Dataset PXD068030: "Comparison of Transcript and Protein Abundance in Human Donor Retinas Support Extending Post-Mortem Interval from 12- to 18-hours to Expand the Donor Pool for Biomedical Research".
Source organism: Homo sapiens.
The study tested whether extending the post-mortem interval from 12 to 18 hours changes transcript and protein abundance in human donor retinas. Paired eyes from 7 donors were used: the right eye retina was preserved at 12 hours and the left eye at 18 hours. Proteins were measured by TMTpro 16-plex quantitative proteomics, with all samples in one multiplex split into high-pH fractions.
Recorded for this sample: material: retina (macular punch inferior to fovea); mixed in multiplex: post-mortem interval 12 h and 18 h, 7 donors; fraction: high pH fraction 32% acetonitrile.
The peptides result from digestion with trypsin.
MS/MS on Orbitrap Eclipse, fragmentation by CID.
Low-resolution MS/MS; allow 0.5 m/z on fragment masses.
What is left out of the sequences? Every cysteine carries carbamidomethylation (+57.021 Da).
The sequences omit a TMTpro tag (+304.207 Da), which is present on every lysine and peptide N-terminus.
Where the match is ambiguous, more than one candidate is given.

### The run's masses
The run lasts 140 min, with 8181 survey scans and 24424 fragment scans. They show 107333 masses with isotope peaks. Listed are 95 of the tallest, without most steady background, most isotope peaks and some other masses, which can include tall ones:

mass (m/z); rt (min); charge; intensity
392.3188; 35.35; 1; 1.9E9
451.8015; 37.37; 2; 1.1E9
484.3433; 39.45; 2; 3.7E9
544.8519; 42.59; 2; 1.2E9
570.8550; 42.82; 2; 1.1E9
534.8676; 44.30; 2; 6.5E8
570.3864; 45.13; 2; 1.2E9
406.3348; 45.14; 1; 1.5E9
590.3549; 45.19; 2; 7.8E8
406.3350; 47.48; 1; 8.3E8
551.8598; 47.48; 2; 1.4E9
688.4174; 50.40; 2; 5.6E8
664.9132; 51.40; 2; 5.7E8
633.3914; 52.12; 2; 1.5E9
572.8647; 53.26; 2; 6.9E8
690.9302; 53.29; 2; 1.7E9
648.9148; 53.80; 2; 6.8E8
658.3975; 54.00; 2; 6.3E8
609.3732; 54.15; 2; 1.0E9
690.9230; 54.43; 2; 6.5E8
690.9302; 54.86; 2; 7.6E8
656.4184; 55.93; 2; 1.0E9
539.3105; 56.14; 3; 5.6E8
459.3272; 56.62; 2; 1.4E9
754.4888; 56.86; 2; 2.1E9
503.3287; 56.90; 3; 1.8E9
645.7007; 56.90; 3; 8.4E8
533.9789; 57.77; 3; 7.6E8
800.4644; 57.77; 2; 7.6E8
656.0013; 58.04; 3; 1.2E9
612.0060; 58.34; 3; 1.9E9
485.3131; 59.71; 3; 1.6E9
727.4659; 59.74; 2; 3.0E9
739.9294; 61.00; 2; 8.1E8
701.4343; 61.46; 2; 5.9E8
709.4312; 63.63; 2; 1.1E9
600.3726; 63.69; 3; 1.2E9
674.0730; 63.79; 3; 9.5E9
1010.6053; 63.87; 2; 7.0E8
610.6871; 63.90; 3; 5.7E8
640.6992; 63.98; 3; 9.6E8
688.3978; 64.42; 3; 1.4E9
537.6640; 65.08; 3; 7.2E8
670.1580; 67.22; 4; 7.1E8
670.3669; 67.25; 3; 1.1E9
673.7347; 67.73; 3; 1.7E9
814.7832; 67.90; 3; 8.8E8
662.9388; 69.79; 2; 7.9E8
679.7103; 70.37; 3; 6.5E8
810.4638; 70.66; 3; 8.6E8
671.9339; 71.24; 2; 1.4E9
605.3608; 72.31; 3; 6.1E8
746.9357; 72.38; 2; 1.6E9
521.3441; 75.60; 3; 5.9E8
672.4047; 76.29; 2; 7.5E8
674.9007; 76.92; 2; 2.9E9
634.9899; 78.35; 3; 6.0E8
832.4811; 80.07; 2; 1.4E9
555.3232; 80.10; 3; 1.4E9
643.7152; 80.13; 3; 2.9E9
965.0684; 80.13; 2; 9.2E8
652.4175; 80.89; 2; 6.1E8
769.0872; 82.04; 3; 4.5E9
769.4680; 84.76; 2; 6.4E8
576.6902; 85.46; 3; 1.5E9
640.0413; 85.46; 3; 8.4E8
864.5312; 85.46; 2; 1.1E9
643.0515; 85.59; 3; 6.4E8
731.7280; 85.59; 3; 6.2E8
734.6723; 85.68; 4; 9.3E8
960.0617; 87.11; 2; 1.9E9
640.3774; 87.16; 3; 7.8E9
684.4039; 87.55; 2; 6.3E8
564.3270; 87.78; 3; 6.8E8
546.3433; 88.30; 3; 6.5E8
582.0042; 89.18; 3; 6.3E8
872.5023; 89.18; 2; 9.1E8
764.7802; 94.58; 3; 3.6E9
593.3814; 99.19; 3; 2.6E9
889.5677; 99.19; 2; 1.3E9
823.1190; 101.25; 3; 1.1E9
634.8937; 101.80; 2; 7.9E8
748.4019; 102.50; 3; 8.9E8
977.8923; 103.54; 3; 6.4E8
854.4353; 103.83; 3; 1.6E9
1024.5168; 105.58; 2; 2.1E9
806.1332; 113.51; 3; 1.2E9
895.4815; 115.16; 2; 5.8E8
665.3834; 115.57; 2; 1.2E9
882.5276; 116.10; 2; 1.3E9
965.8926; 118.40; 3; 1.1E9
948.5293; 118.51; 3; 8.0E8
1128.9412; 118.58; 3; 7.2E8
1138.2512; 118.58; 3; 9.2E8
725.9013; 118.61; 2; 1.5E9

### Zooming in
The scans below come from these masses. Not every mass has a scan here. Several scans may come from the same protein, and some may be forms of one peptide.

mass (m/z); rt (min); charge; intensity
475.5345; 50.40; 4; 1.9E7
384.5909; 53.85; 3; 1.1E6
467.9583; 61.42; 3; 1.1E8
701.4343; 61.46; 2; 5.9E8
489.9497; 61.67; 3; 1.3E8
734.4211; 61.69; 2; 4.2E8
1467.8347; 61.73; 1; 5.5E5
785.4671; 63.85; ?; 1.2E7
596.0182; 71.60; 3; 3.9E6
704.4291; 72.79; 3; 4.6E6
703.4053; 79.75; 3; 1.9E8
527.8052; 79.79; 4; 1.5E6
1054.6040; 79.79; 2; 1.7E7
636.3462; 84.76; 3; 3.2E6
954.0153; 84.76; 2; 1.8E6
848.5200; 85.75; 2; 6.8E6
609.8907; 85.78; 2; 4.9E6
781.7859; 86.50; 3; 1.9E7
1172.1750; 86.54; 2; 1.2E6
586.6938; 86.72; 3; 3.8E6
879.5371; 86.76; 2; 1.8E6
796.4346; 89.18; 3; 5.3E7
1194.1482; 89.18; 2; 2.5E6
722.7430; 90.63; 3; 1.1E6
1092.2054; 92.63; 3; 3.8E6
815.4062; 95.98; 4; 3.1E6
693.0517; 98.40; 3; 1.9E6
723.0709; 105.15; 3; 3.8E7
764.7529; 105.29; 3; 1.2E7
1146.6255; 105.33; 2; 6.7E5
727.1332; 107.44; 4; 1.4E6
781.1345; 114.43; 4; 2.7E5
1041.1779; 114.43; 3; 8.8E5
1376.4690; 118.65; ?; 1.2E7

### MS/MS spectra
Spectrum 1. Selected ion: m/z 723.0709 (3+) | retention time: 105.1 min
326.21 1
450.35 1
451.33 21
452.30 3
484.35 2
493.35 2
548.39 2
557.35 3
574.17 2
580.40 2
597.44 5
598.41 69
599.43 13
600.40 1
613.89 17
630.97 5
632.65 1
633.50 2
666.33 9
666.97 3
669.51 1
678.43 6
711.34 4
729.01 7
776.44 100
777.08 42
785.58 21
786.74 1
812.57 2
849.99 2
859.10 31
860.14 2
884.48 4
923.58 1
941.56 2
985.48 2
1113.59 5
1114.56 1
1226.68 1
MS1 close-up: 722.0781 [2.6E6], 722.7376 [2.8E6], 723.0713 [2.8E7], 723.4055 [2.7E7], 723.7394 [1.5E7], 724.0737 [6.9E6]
Explained peaks: no assignments
Suggested sequence: not identified

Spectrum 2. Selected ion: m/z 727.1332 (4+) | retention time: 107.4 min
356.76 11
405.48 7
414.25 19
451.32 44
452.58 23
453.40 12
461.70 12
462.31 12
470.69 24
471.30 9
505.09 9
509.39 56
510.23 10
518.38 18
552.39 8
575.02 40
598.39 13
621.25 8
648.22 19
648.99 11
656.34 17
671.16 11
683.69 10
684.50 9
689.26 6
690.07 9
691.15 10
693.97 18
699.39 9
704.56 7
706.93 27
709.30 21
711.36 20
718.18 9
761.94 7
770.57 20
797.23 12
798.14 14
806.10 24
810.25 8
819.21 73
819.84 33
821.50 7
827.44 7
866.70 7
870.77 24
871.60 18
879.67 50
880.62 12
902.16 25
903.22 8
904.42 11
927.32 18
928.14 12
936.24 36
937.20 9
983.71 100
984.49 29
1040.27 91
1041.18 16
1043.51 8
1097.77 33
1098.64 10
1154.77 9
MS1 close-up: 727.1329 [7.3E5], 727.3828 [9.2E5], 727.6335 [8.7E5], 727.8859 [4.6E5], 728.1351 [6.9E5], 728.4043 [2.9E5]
Explained peaks:
m/z 451.32: y1 +K
m/z 598.39: y2 +M[+15.9949]
m/z 356.76: y3²⁺ +N
m/z 827.44: y4 +D
m/z 414.25: y4²⁺
m/z 552.39: y6²⁺ +YL
m/z 770.57: y10²⁺
m/z 806.10: y11²⁺ +A
m/z 879.67: y12²⁺ +F
m/z 936.24: y13²⁺ +L
m/z 1043.51: y15²⁺ +TI
m/z 821.50: b5
m/z 575.02: b8²⁺ +TIL
m/z 798.14: b12²⁺
m/z 866.70: b13²⁺ +H
m/z 902.16: b14²⁺ +A
m/z 983.71: b15²⁺ +Y
m/z 1040.27: b16²⁺ +L
m/z 1097.77: b17²⁺ +D
m/z 1154.77: b18²⁺ +N
m/z 810.25: y4-NH3
m/z 904.42: b6-H2O
Suggested sequence: AGCEVTILFADLHAYLDNM[+15.9949]K
Certainty: confident
From: Tyrosine--tRNA ligase, cytoplasmic (YARS1, P54577)

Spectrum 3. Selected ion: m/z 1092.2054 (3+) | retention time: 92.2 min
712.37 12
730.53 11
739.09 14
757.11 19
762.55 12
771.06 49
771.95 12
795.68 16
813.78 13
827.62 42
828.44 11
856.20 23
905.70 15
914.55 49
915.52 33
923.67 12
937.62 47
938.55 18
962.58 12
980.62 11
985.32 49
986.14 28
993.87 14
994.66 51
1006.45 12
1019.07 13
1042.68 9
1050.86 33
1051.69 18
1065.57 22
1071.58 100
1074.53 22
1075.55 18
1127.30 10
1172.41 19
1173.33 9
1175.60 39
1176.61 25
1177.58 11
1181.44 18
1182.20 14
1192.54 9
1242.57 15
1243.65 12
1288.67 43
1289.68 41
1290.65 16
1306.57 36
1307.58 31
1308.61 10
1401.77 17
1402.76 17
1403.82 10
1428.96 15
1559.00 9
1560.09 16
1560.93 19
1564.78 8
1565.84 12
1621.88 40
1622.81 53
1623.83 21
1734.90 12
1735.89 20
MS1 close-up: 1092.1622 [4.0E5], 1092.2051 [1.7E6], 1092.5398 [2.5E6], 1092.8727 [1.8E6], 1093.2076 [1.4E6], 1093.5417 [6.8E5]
Explained peaks:
m/z 730.53: y7
m/z 914.55: y9 +PS
m/z 1074.53: y10 +C
m/z 1175.60: y11 +T
m/z 1288.67: y12 +L
m/z 1401.77: y13 +I
m/z 1564.78: y14 +Y
m/z 1621.88: y15 +G
m/z 1734.90: y16 +L
m/z 985.32: y18²⁺ +PH
m/z 712.37: b3 +DYE
m/z 1006.45: b5 +FM[+15.9949]
m/z 1192.54: b6 +W
m/z 1306.57: b7 +N
m/z 771.06: b9²⁺ +PH
m/z 827.62: b10²⁺ +L
m/z 856.20: b11²⁺ +G
m/z 937.62: b12²⁺ +Y
m/z 993.87: b13²⁺ +I
m/z 1050.86: b14²⁺ +L
m/z 915.52: y9 M+1
m/z 1075.55: y10 M+1
m/z 1176.61: y11 M+1
m/z 1289.68: y12 M+1
m/z 1307.58: b7 M+1
m/z 1402.76: y13 M+1
Suggested sequence: DYEFM[+15.9949]WNPHLGYILTCPSNLGTGLR
Certainty: confident
From: Creatine kinase B-type (CKB, P12277)

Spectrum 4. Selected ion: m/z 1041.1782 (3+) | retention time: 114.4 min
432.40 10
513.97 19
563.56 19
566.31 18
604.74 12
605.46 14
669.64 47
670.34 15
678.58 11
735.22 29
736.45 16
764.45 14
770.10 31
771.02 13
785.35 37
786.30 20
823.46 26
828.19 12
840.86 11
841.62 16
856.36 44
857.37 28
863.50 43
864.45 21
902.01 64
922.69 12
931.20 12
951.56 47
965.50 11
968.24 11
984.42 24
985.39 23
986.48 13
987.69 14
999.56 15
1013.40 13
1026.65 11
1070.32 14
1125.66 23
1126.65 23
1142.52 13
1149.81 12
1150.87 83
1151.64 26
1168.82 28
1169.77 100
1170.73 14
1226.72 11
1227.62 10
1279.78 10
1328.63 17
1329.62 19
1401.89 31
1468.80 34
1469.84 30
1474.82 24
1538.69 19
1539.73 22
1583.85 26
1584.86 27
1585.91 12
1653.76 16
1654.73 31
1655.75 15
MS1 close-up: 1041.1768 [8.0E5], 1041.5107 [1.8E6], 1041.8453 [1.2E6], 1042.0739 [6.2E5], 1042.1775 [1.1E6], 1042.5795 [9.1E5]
Explained peaks:
m/z 785.35: y6
m/z 856.36: y7 +A
m/z 984.42: y8 +Q
m/z 1328.63: y11 +CAL
m/z 1538.69: y13 +PI
m/z 770.10: y13²⁺
m/z 1653.76: y14 +D
m/z 1279.78: y22²⁺
m/z 764.45: b5
m/z 863.50: b6 +V
m/z 1026.65: b7 +Y
m/z 1125.66: b8 +V
m/z 1226.72: b9 +T
m/z 678.58: b10²⁺ +E
m/z 1468.80: b11 +I
m/z 1583.85: b12 +D
m/z 840.86: b13²⁺ +P
m/z 786.30: y6 M+1
m/z 857.37: y7 M+1
m/z 864.45: b6 M+1
m/z 1227.62: b9 M+1
m/z 1469.84: b11 M+1
m/z 1539.73: y13 M+1
m/z 1584.86: b12 M+1
Suggested sequence: AMGSIVYVTEIDPICALQACMDGFR
Certainty: confident
From: Adenosylhomocysteinase 3 (AHCYL2, Q96HN2)

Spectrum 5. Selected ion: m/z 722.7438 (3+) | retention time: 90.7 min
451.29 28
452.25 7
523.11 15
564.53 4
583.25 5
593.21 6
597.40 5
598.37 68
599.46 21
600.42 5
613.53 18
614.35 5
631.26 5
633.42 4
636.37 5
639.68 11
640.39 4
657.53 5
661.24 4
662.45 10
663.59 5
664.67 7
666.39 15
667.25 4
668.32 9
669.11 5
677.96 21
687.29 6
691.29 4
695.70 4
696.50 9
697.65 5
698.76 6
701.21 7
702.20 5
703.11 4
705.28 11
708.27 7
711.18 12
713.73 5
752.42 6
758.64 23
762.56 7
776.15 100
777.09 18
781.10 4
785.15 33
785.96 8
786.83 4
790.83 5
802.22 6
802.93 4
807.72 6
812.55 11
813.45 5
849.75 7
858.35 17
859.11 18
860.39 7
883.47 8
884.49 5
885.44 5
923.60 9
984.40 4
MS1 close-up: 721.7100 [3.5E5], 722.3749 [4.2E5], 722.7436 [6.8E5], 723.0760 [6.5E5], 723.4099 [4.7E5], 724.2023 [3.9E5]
Explained peaks:
m/z 451.29: y1 +K
m/z 598.37: y2 +F
m/z 812.55: y4 +TL
m/z 883.47: b5
m/z 613.53: b8²⁺ +TQI
m/z 677.96: b9²⁺ +E
m/z 785.15: b11²⁺ +TL
m/z 923.60: y5-H2O
m/z 776.15: b11-H2O²⁺
m/z 858.35: b12²⁺ or y12²⁺
m/z 599.46: y2 M+1
m/z 813.45: y4 M+1
m/z 884.49: b5 M+1
Suggested sequence: FCTGLTQIETLFK
Certainty: confident
From: Creatine kinase B-type (CKB, P12277)

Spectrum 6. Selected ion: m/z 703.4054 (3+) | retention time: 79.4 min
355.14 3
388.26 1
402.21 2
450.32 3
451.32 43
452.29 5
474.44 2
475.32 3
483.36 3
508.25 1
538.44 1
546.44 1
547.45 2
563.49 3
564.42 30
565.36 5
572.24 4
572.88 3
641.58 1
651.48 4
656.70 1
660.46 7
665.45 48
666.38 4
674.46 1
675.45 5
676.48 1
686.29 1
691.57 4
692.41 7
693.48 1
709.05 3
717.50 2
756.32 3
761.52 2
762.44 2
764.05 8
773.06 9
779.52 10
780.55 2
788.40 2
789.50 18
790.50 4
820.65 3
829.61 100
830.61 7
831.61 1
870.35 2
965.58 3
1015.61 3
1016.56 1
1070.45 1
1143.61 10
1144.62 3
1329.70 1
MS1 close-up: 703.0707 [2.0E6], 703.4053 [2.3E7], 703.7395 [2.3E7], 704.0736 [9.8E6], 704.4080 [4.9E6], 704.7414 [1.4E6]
Explained peaks:
m/z 451.32: y1 +K
m/z 564.42: y2 +L
m/z 692.41: y3 +Q
m/z 779.52: y4 +S
m/z 965.58: y5 +W
m/z 483.36: y5²⁺
m/z 660.46: y8²⁺ +PEQ
m/z 475.32: b2 +GI
m/z 789.50: b5 +SLN
m/z 1015.61: b7 +PE
m/z 1143.61: b8 +Q
m/z 572.24: b8²⁺
m/z 1329.70: b9 +W
m/z 665.45: b9²⁺
m/z 773.06: b11²⁺ +SQ
m/z 829.61: b12²⁺ +L
m/z 651.48: y8-H2O²⁺
m/z 563.49: b8-H2O²⁺
m/z 764.05: b11-H2O²⁺
m/z 820.65: b12-H2O²⁺
m/z 452.29: y1 M+1
m/z 565.36: y2 M+1
m/z 693.48: y3 M+1
m/z 780.55: y4 M+1
m/z 790.50: b5 M+1
m/z 1016.56: b7 M+1
m/z 1144.62: b8 M+1
Suggested sequence: GISLNPEQWSQLK
Certainty: confident
From: Activated RNA polymerase II transcriptional coactivator p15 (SUB1, P53999)

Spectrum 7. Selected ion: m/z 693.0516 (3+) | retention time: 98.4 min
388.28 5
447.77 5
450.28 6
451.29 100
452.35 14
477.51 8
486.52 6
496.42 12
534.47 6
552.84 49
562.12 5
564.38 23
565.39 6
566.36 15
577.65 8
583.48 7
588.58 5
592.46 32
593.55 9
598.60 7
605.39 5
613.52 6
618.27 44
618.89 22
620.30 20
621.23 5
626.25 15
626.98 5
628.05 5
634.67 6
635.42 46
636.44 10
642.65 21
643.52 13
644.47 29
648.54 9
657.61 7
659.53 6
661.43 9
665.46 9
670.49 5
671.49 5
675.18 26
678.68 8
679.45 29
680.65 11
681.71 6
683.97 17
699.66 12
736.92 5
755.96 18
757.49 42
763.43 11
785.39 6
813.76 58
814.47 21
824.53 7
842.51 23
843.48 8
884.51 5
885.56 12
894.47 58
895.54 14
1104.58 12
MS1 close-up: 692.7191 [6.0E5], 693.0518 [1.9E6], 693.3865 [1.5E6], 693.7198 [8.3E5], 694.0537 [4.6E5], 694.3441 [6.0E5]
Explained peaks:
m/z 451.29: y1 +K
m/z 564.38: y2 +L
m/z 679.45: y3 +D
m/z 842.51: y4 +Y
m/z 592.46: y7²⁺ +PLM
m/z 763.43: b4
m/z 894.47: b5 +M
m/z 496.42: b6²⁺ +P
m/z 1104.58: b7 +L
m/z 552.84: b7²⁺
m/z 618.27: b8²⁺ +M
m/z 757.49: b10²⁺ +YD
m/z 813.76: b11²⁺ +L
m/z 661.43: y3-H2O
m/z 824.53: y4-H2O
m/z 452.35: y1 M+1
m/z 565.39: y2 M+1
m/z 680.65: y3 M+1
m/z 843.48: y4 M+1
m/z 895.54: b5 M+1
Suggested sequence: VMEVMPLMYDLK
Certainty: confident
From: Pyruvate dehydrogenase phosphatase regulatory subunit, mitochondrial (PDPR, Q8NCN5)

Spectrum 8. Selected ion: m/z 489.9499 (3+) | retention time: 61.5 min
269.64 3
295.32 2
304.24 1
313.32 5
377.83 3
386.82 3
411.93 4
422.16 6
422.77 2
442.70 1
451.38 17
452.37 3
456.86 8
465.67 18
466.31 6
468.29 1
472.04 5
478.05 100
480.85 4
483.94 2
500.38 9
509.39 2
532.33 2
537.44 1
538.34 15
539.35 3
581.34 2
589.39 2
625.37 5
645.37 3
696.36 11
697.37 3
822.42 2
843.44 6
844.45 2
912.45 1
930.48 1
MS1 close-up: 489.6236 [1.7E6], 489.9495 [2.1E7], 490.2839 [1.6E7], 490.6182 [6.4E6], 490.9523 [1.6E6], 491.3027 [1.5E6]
Explained peaks:
m/z 451.38: y1 +K
m/z 538.34: y2 +S
m/z 269.64: y2²⁺
m/z 625.37: y3 +S
m/z 313.32: y3²⁺
m/z 386.82: y4²⁺ +F
m/z 468.29: b1 +Y
m/z 581.34: b2 +L
m/z 696.36: b3 +D
m/z 843.44: b4 +F
m/z 422.16: b4²⁺
m/z 930.48: b5 +S
m/z 465.67: b5²⁺
m/z 377.83: y4-H2O²⁺
m/z 456.86: b5-H2O²⁺
m/z 500.38: b6-H2O²⁺
m/z 483.94: parent-H2O³⁺
m/z 452.37: y1 M+1
m/z 539.35: y2 M+1
m/z 697.37: b3 M+1
m/z 844.45: b4 M+1
Suggested sequence: YLDFSSK
Certainty: confident
From: Peripherin-2 (PRPH2, P23942)

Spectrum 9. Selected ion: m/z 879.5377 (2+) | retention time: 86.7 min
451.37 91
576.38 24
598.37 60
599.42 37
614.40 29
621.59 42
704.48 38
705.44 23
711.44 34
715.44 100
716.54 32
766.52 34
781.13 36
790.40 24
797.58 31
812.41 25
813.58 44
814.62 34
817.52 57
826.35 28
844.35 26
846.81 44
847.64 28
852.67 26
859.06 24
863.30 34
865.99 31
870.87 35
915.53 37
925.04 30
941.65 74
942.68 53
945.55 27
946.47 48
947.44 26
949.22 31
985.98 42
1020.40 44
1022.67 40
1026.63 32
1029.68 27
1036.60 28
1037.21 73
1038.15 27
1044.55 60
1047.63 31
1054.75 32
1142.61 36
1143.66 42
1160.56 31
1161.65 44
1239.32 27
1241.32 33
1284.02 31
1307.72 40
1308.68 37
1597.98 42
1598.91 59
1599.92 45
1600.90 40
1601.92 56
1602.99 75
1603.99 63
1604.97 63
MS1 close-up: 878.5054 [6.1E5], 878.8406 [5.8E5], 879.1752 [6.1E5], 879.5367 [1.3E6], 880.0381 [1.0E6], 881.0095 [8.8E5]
Against scan 5, the neutral mass is about 408.15 Da lighter. Shared peaks include that scan's y1, y2 and y4.
Explained peaks:
m/z 451.37: y1 +K
m/z 598.37: y2 +F
m/z 711.44: y3 +L
m/z 812.41: y4 +T
m/z 941.65: y5 +E
m/z 1054.75: y6 +I
m/z 576.38: b3 +GLT
m/z 704.48: b4 +Q
m/z 817.52: b5 +I
m/z 946.47: b6 +E
m/z 1047.63: b7 +T
m/z 1307.72: b9 +LF
m/z 1036.60: y6-H2O
m/z 1029.68: b7-H2O
m/z 870.87: parent-H2O²⁺
m/z 942.68: y5 M+1
m/z 947.44: b6 M+1
m/z 1308.68: b9 M+1
Suggested sequence: GLTQIETLFK
Certainty: confident
From: Creatine kinase B-type (CKB, P12277)

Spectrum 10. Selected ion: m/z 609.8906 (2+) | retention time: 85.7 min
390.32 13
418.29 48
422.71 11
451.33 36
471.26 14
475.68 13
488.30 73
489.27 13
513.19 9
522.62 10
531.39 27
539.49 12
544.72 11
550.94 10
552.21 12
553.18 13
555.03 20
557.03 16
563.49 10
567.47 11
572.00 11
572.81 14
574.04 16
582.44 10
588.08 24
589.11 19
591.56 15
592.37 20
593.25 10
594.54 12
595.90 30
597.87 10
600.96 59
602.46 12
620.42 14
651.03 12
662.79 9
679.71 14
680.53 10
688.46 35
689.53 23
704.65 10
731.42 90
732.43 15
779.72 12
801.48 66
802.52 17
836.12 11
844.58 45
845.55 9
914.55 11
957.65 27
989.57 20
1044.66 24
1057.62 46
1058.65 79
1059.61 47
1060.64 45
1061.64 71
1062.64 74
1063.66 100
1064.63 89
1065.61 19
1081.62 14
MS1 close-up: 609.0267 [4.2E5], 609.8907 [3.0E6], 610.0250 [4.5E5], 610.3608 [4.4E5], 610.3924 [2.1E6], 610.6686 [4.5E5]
Explained peaks:
m/z 488.30: y4
m/z 688.46: y6 +AE
m/z 801.48: y7 +I
m/z 418.29: b1 +L
m/z 531.39: b2 +I
m/z 602.46: b3 +A
m/z 731.42: b4 +E
m/z 844.58: b5 +L
m/z 957.65: b6 +L
m/z 1044.66: b7 +S
m/z 471.26: y4-NH3
m/z 390.32: a1
m/z 600.96: parent-H2O²⁺
m/z 489.27: y4 M+1
m/z 732.43: b4 M+1
m/z 802.52: y7 M+1
m/z 845.55: b5 M+1
Suggested sequence: LIAELLSR
Certainty: tentative
Alternatives: ILAEILSR [tentative]
From: A-kinase anchor protein 17A (AKAP17A, Q02040) (or a close relative)

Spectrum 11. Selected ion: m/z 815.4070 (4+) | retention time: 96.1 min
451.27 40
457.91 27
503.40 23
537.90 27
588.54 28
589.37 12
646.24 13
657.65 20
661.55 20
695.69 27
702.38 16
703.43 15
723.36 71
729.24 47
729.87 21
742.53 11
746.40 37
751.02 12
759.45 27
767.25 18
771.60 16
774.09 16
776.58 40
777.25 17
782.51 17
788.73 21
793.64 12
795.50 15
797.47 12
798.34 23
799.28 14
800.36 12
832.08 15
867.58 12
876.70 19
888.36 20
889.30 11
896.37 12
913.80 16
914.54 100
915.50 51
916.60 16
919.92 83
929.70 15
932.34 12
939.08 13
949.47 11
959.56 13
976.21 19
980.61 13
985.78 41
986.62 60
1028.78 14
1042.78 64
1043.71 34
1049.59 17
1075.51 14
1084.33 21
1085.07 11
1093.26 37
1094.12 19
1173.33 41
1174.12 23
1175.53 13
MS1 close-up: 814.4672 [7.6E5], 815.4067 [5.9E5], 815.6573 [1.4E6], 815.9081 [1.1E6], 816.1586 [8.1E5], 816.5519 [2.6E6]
Against scan 3, this peptide measures about 16.00 Da lighter. The peaks in common include scan 3's y9 and y11. Moved by the same mass, divided by the ion's charge: scan 3's b12²⁺ to 929.70, b14²⁺ to 1042.78.
Explained peaks:
m/z 503.40: y5
m/z 914.54: y9
m/z 457.91: y9²⁺
m/z 537.90: y10²⁺ +C
m/z 1175.53: y11 +T
m/z 929.70: b12²⁺
m/z 1042.78: b14²⁺ +IL
m/z 1093.26: b15²⁺ +T
m/z 1173.33: b16²⁺ +C
m/z 915.50: y9 M+1
Suggested sequence: DYEFMWNPHLGYILTCPSNLGTGLR
Certainty: fairly confident
From: Creatine kinase B-type (CKB, P12277)

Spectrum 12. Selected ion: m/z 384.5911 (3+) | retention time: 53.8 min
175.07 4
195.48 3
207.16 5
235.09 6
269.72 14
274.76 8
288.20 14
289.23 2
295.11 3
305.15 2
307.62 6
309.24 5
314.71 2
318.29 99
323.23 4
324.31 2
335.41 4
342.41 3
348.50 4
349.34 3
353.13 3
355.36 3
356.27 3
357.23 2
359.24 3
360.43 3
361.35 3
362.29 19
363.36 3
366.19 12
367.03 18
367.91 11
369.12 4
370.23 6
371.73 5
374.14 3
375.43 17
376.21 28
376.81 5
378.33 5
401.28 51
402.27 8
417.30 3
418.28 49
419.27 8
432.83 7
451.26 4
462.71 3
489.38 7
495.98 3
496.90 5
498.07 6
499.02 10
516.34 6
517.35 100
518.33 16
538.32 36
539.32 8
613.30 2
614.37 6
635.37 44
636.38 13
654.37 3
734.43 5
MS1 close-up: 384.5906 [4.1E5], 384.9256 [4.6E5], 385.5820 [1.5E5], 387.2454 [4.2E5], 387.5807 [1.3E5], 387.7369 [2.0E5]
Explained peaks:
m/z 175.07: y1 +R
m/z 288.20: y2 +L
m/z 401.28: y3 +L
m/z 538.32: y4 +H
m/z 269.72: y4²⁺
m/z 635.37: y5 +P
m/z 318.29: y5²⁺
m/z 734.43: y6 +V
m/z 418.28: b1 +I
m/z 517.35: b2 +V
m/z 614.37: b3 +P
m/z 376.21: b4²⁺ +H
m/z 402.27: y3 M+1
m/z 419.27: b1 M+1
m/z 518.33: b2 M+1
m/z 539.32: y4 M+1
m/z 636.38: y5 M+1
Suggested sequence: IVPHLLR
Certainty: confident
From: Proteasome adapter and scaffold protein ECM29 (ECPAS, Q5VYK3)

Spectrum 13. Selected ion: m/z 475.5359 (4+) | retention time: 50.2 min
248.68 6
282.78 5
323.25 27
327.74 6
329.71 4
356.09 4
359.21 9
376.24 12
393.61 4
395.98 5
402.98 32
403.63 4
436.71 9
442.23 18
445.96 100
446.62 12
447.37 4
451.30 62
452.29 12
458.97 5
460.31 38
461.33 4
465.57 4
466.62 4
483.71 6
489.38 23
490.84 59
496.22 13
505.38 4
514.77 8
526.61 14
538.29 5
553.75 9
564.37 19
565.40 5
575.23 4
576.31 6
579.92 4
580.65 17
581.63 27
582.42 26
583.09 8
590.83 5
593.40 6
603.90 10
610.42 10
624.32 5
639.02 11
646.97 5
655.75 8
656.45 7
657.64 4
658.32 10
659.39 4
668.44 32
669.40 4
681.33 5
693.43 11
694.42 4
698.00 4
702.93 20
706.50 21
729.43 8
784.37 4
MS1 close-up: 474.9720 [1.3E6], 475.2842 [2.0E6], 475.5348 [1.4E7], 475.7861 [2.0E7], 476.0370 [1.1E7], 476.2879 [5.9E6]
Explained peaks: no assignments
Suggested sequence: none found

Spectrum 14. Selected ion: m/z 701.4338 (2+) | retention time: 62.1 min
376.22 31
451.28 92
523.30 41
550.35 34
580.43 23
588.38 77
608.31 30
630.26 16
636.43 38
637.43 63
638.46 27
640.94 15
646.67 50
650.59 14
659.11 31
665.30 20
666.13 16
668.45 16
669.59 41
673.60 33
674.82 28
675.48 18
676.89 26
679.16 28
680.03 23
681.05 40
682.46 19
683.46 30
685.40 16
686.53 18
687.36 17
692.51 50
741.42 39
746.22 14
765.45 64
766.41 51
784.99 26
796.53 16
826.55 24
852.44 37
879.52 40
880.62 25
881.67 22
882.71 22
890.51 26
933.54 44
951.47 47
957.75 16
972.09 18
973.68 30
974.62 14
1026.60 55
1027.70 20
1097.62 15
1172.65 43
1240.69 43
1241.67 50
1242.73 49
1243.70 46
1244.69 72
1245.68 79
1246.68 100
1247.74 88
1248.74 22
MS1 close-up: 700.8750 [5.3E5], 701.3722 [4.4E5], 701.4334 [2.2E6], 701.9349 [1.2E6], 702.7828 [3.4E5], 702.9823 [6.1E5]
Explained peaks:
m/z 451.28: y1 +K
m/z 550.35: y2 +V
m/z 637.43: y3 +S
m/z 766.41: y4 +E
m/z 879.52: y5 +L
m/z 1026.60: y6 +F
m/z 376.22: b1 +A
m/z 523.30: b2 +F
m/z 636.43: b3 +L
m/z 765.45: b4 +E
m/z 852.44: b5 +S
m/z 951.47: b6 +V
m/z 933.54: b6-H2O
m/z 608.31: a3
m/z 692.51: parent-H2O²⁺
m/z 638.46: y3 M+1
m/z 880.62: y5 M+1
m/z 1027.70: y6 M+1
Suggested sequence: AFLESVK
Certainty: confident
From: Peripherin-2 (PRPH2, P23942)

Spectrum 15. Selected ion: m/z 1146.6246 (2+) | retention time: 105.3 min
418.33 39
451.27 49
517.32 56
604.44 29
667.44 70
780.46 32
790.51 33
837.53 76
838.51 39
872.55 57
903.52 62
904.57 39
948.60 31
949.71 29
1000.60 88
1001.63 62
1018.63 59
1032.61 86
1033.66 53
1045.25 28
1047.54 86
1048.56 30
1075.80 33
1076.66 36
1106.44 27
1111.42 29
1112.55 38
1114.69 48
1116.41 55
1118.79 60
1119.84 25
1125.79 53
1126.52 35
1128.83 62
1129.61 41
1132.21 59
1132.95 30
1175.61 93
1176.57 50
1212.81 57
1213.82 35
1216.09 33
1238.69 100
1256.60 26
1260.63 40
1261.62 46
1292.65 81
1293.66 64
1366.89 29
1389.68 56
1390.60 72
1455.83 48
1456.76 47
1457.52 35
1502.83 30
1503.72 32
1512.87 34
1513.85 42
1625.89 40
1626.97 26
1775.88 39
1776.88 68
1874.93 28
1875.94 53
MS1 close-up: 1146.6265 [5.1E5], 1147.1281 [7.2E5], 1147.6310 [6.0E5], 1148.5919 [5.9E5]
Explained peaks:
m/z 451.27: y1 +K
m/z 667.44: y3 +SE
m/z 780.46: y4 +L
m/z 837.53: y5 +G
m/z 1000.60: y6 +Y
m/z 1129.61: y7 +E
m/z 1260.63: y8 +M
m/z 1389.68: y9 +E
m/z 1502.83: y10 +L
m/z 1775.88: y12 +SW
m/z 1874.93: y13 +V
m/z 418.33: b1 +I
m/z 517.32: b2 +V
m/z 604.44: b3 +S
m/z 790.51: b4 +W
m/z 903.52: b5 +L
m/z 1032.61: b6 +E
m/z 1292.65: b8 +ME
m/z 1455.83: b9 +Y
m/z 1512.87: b10 +G
m/z 1625.89: b11 +L
m/z 838.51: y5 M+1
m/z 904.57: b5 M+1
m/z 1001.63: y6 M+1
m/z 1033.66: b6 M+1
m/z 1293.66: b8 M+1
m/z 1456.76: b9 M+1
m/z 1503.72: y10 M+1
m/z 1626.97: b11 M+1
Suggested sequence: IVSWLEMEYGLSEK
Certainty: confident
From: Peptidyl-prolyl cis-trans isomerase FKBP5 (FKBP5, Q13451)

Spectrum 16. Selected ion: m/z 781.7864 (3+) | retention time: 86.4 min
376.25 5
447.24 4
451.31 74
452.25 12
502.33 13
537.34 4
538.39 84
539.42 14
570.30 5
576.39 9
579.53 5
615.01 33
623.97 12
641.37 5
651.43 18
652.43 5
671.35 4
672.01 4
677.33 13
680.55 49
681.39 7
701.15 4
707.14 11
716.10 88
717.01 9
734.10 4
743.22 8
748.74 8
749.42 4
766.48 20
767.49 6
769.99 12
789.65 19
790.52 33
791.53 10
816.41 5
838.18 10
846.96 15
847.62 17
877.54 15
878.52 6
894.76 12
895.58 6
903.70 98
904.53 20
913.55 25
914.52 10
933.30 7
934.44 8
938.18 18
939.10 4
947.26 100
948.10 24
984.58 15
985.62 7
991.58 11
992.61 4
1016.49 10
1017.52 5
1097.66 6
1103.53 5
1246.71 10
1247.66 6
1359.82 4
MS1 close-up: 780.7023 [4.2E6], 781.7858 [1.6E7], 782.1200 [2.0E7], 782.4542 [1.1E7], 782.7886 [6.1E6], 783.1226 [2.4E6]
Explained peaks:
m/z 451.31: y1 +K
m/z 538.39: y2 +S
m/z 651.43: y3 +L
m/z 766.48: y4 +D
m/z 913.55: y5 +F
m/z 984.58: y6 +A
m/z 1097.66: y7 +L
m/z 734.10: y12²⁺
m/z 376.25: b1 +A
m/z 576.39: b3 +SL
m/z 790.52: b5 +TL
m/z 877.54: b6 +S
m/z 934.44: b7 +G
m/z 991.58: b8 +G
m/z 1246.71: b11 +PSA
m/z 623.97: b11²⁺
m/z 1359.82: b12 +L
m/z 680.55: b12²⁺
m/z 716.10: b13²⁺ +A
m/z 789.65: b14²⁺ +F
m/z 846.96: b15²⁺ +D
m/z 903.70: b16²⁺ +L
m/z 947.26: b17²⁺ +S
m/z 749.42: y4-NH3
m/z 579.53: b10-H2O²⁺
m/z 615.01: b11-H2O²⁺
m/z 671.35: b12-H2O²⁺
m/z 707.14: b13-H2O²⁺
m/z 838.18: b15-H2O²⁺
m/z 894.76: b16-H2O²⁺
m/z 938.18: b17-H2O²⁺
m/z 677.33: b4 or y10²⁺
m/z 452.25: y1 M+1
m/z 539.42: y2 M+1
m/z 652.43: y3 M+1
m/z 767.49: y4 M+1
m/z 791.53: b5 M+1
m/z 878.52: b6 M+1
m/z 914.52: y5 M+1
m/z 985.62: y6 M+1
m/z 992.61: b8 M+1
m/z 1247.66: b11 M+1
Suggested sequence: ASLTLSGGPSALAFDLSK
Certainty: confident
From: Protein PAXX (PAXX, Q9BUH6)

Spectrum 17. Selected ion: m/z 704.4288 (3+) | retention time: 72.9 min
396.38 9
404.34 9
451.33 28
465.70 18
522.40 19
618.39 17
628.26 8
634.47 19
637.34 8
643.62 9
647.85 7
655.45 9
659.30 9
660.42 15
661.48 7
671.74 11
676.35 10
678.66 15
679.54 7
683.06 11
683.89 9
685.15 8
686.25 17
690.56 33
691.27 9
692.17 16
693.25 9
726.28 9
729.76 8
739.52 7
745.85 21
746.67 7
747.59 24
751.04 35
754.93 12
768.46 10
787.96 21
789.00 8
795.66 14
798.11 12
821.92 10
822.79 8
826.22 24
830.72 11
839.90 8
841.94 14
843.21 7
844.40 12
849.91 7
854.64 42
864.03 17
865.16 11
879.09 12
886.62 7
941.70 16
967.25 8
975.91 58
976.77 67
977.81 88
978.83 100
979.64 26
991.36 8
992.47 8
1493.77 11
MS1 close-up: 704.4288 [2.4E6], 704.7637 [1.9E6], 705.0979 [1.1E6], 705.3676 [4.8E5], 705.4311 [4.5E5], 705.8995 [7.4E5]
Explained peaks:
m/z 451.33: y1 +K
m/z 522.40: y2 +A
m/z 678.66: y3 +R
m/z 396.38: y4²⁺ +L
m/z 634.47: y8²⁺
m/z 1493.77: y10 +PE
m/z 747.59: y10²⁺
m/z 798.11: y11²⁺ +T
m/z 854.64: y12²⁺ +L
m/z 404.34: b1 +V
m/z 618.39: b3 +LT
m/z 844.40: b5 +PE
m/z 795.66: b11²⁺
m/z 660.42: y3-H2O
m/z 679.54: y3 M+1
Suggested sequence: VLTPELYAELRAK
Certainty: confident
From: Creatine kinase B-type (CKB, P12277)

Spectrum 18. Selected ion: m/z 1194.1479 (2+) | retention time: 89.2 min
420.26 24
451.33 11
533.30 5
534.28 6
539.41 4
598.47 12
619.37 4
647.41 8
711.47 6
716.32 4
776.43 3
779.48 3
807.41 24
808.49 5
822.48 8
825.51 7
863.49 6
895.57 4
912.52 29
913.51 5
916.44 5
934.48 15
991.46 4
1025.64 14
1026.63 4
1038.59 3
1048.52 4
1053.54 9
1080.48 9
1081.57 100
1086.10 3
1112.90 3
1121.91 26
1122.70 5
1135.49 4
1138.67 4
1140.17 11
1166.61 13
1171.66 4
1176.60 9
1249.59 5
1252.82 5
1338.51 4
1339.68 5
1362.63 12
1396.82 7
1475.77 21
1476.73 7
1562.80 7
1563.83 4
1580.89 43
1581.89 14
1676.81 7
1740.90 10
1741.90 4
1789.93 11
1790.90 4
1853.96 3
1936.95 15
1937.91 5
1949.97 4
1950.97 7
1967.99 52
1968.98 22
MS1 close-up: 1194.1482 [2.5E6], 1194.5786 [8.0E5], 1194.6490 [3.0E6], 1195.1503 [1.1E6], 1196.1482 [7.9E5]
Explained peaks:
m/z 451.33: y1 +K
m/z 598.47: y2 +F
m/z 711.47: y3 +L
m/z 825.51: y4 +N
m/z 912.52: y5 +S
m/z 1025.64: y6 +I
m/z 1138.67: y7 +I
m/z 1252.82: y8 +N
m/z 1339.68: y9 +S
m/z 1396.82: y10 +G
m/z 1580.89: y12 +PS
m/z 1740.90: y13 +C
m/z 1853.96: y14 +L
m/z 1967.99: y15 +N
m/z 420.26: b1 +N[+0.9840]
m/z 534.28: b2 +N
m/z 647.41: b3 +L
m/z 807.41: b4 +C
m/z 991.46: b6 +PS
m/z 1048.52: b7 +G
m/z 1135.49: b8 +S
m/z 1249.59: b9 +N
m/z 1362.63: b10 +I
m/z 1475.77: b11 +I
m/z 1562.80: b12 +S
m/z 1676.81: b13 +N
m/z 1789.93: b14 +L
m/z 1936.95: b15 +F
m/z 895.57: y5-NH3
m/z 1949.97: y15-H2O
m/z 1950.97: y15-NH3
m/z 619.37: a3
m/z 779.48: a4
m/z 913.51: y5 M+1
m/z 1026.63: y6 M+1
m/z 1476.73: b11 M+1
m/z 1581.89: y12 M+1
m/z 1741.90: y13 M+1
m/z 1790.90: b14 M+1
m/z 1937.91: b15 M+1
m/z 1968.98: y15 M+1
Suggested sequence: N[+0.9840]NLCPSGSNIISNLFK
Certainty: fairly confident
Alternatives: NN[+0.9840]LCPSGSNIISNLFK [doubtful]
From: CD81 antigen (CD81, P60033)

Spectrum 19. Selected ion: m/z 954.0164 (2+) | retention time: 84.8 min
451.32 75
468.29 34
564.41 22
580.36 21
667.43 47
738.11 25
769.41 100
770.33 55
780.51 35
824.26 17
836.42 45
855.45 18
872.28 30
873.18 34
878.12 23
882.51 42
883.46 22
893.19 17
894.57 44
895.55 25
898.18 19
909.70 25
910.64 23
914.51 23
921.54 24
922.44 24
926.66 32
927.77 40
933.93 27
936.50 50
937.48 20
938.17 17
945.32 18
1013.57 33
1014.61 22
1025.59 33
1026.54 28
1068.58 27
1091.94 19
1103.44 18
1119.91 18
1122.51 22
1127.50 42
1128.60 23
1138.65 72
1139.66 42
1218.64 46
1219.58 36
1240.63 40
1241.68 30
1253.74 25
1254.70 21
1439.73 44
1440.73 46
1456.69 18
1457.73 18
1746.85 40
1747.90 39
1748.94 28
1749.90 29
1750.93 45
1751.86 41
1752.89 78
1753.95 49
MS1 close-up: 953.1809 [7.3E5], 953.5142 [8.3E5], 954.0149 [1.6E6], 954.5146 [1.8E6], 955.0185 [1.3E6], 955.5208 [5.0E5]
Explained peaks:
m/z 451.32: y1 +K
m/z 580.36: y2 +E
m/z 667.43: y3 +S
m/z 780.51: y4 +L
m/z 894.57: y5 +N
m/z 1025.59: y6 +M
m/z 1138.65: y7 +L
m/z 1253.74: y8 +D
m/z 1439.73: y9 +W
m/z 468.29: b1 +Y
m/z 769.41: b3 +WD
m/z 882.51: b4 +L
m/z 1013.57: b5 +M
m/z 1127.50: b6 +N
m/z 1240.63: b7 +L
m/z 1456.69: b9 +SE
m/z 945.32: parent-H2O²⁺
m/z 770.33: b3 M+1
m/z 883.46: b4 M+1
m/z 895.55: y5 M+1
m/z 1014.61: b5 M+1
m/z 1128.60: b6 M+1
m/z 1139.66: y7 M+1
m/z 1241.68: b7 M+1
m/z 1254.70: y8 M+1
m/z 1440.73: y9 M+1
m/z 1457.73: b9 M+1
Suggested sequence: YWDLMNLSEK
Certainty: confident
From: GTP-binding protein 4 (GTPBP4, Q9BZE4)

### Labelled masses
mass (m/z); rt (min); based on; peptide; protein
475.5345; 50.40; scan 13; unassigned; -
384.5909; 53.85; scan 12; IVPHLLR; ECPAS
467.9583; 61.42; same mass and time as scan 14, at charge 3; AFLESVK; PRPH2
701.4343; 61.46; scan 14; AFLESVK; PRPH2
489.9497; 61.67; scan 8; YLDFSSK; PRPH2
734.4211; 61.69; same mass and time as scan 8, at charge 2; YLDFSSK; PRPH2
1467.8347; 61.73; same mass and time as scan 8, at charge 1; YLDFSSK; PRPH2
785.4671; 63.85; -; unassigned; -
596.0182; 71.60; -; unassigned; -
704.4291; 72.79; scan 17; VLTPELYAELRAK; CKB
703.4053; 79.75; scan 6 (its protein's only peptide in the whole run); GISLNPEQWSQLK; SUB1 (rests on one peptide)
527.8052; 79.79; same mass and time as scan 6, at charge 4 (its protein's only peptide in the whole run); GISLNPEQWSQLK; SUB1 (rests on one peptide)
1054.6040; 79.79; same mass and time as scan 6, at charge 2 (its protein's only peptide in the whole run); GISLNPEQWSQLK; SUB1 (rests on one peptide)
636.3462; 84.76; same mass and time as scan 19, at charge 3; YWDLMNLSEK; GTPBP4
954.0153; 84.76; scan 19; YWDLMNLSEK; GTPBP4
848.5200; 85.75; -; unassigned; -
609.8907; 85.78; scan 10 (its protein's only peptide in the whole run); LIAELLSR (I or L uncertain); AKAP17A (or a close relative) (rests on one peptide)
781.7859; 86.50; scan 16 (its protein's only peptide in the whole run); ASLTLSGGPSALAFDLSK; PAXX (rests on one peptide)
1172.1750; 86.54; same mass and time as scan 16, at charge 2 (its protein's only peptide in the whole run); ASLTLSGGPSALAFDLSK; PAXX (rests on one peptide)
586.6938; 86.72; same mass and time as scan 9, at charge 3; GLTQIETLFK; CKB
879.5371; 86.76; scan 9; GLTQIETLFK; CKB
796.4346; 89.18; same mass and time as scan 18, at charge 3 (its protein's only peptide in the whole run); N[+0.9840]NLCPSGSNIISNLFK (site uncertain); CD81 (rests on one peptide)
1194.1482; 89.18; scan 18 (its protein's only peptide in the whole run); N[+0.9840]NLCPSGSNIISNLFK (site uncertain); CD81 (rests on one peptide)
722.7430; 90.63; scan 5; FCTGLTQIETLFK; CKB
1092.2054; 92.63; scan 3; DYEFM[+15.9949]WNPHLGYILTCPSNLGTGLR; CKB
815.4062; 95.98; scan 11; DYEFMWNPHLGYILTCPSNLGTGLR; CKB
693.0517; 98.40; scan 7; VMEVMPLMYDLK; PDPR
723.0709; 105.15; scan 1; unassigned; -
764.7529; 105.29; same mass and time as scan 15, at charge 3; IVSWLEMEYGLSEK; FKBP5
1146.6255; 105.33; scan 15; IVSWLEMEYGLSEK; FKBP5
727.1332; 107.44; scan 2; AGCEVTILFADLHAYLDNM[+15.9949]K; YARS1
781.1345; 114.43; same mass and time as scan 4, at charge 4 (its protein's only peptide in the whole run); AMGSIVYVTEIDPICALQACMDGFR; AHCYL2 (rests on one peptide)
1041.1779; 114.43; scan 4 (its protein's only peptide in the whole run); AMGSIVYVTEIDPICALQACMDGFR; AHCYL2 (rests on one peptide)
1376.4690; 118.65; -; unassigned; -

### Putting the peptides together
- Scans 3, 5, 9, 11 and 17: 4 peptides of Creatine kinase B-type (CKB, P12277). These scans cover residues 33-45, 253-265 and 268-292 of its 381 residues.
- Scans 8 and 14: 2 peptides of Peripherin-2 (PRPH2, P23942). These scans cover residues 184-190 and 318-324 of its 346 residues.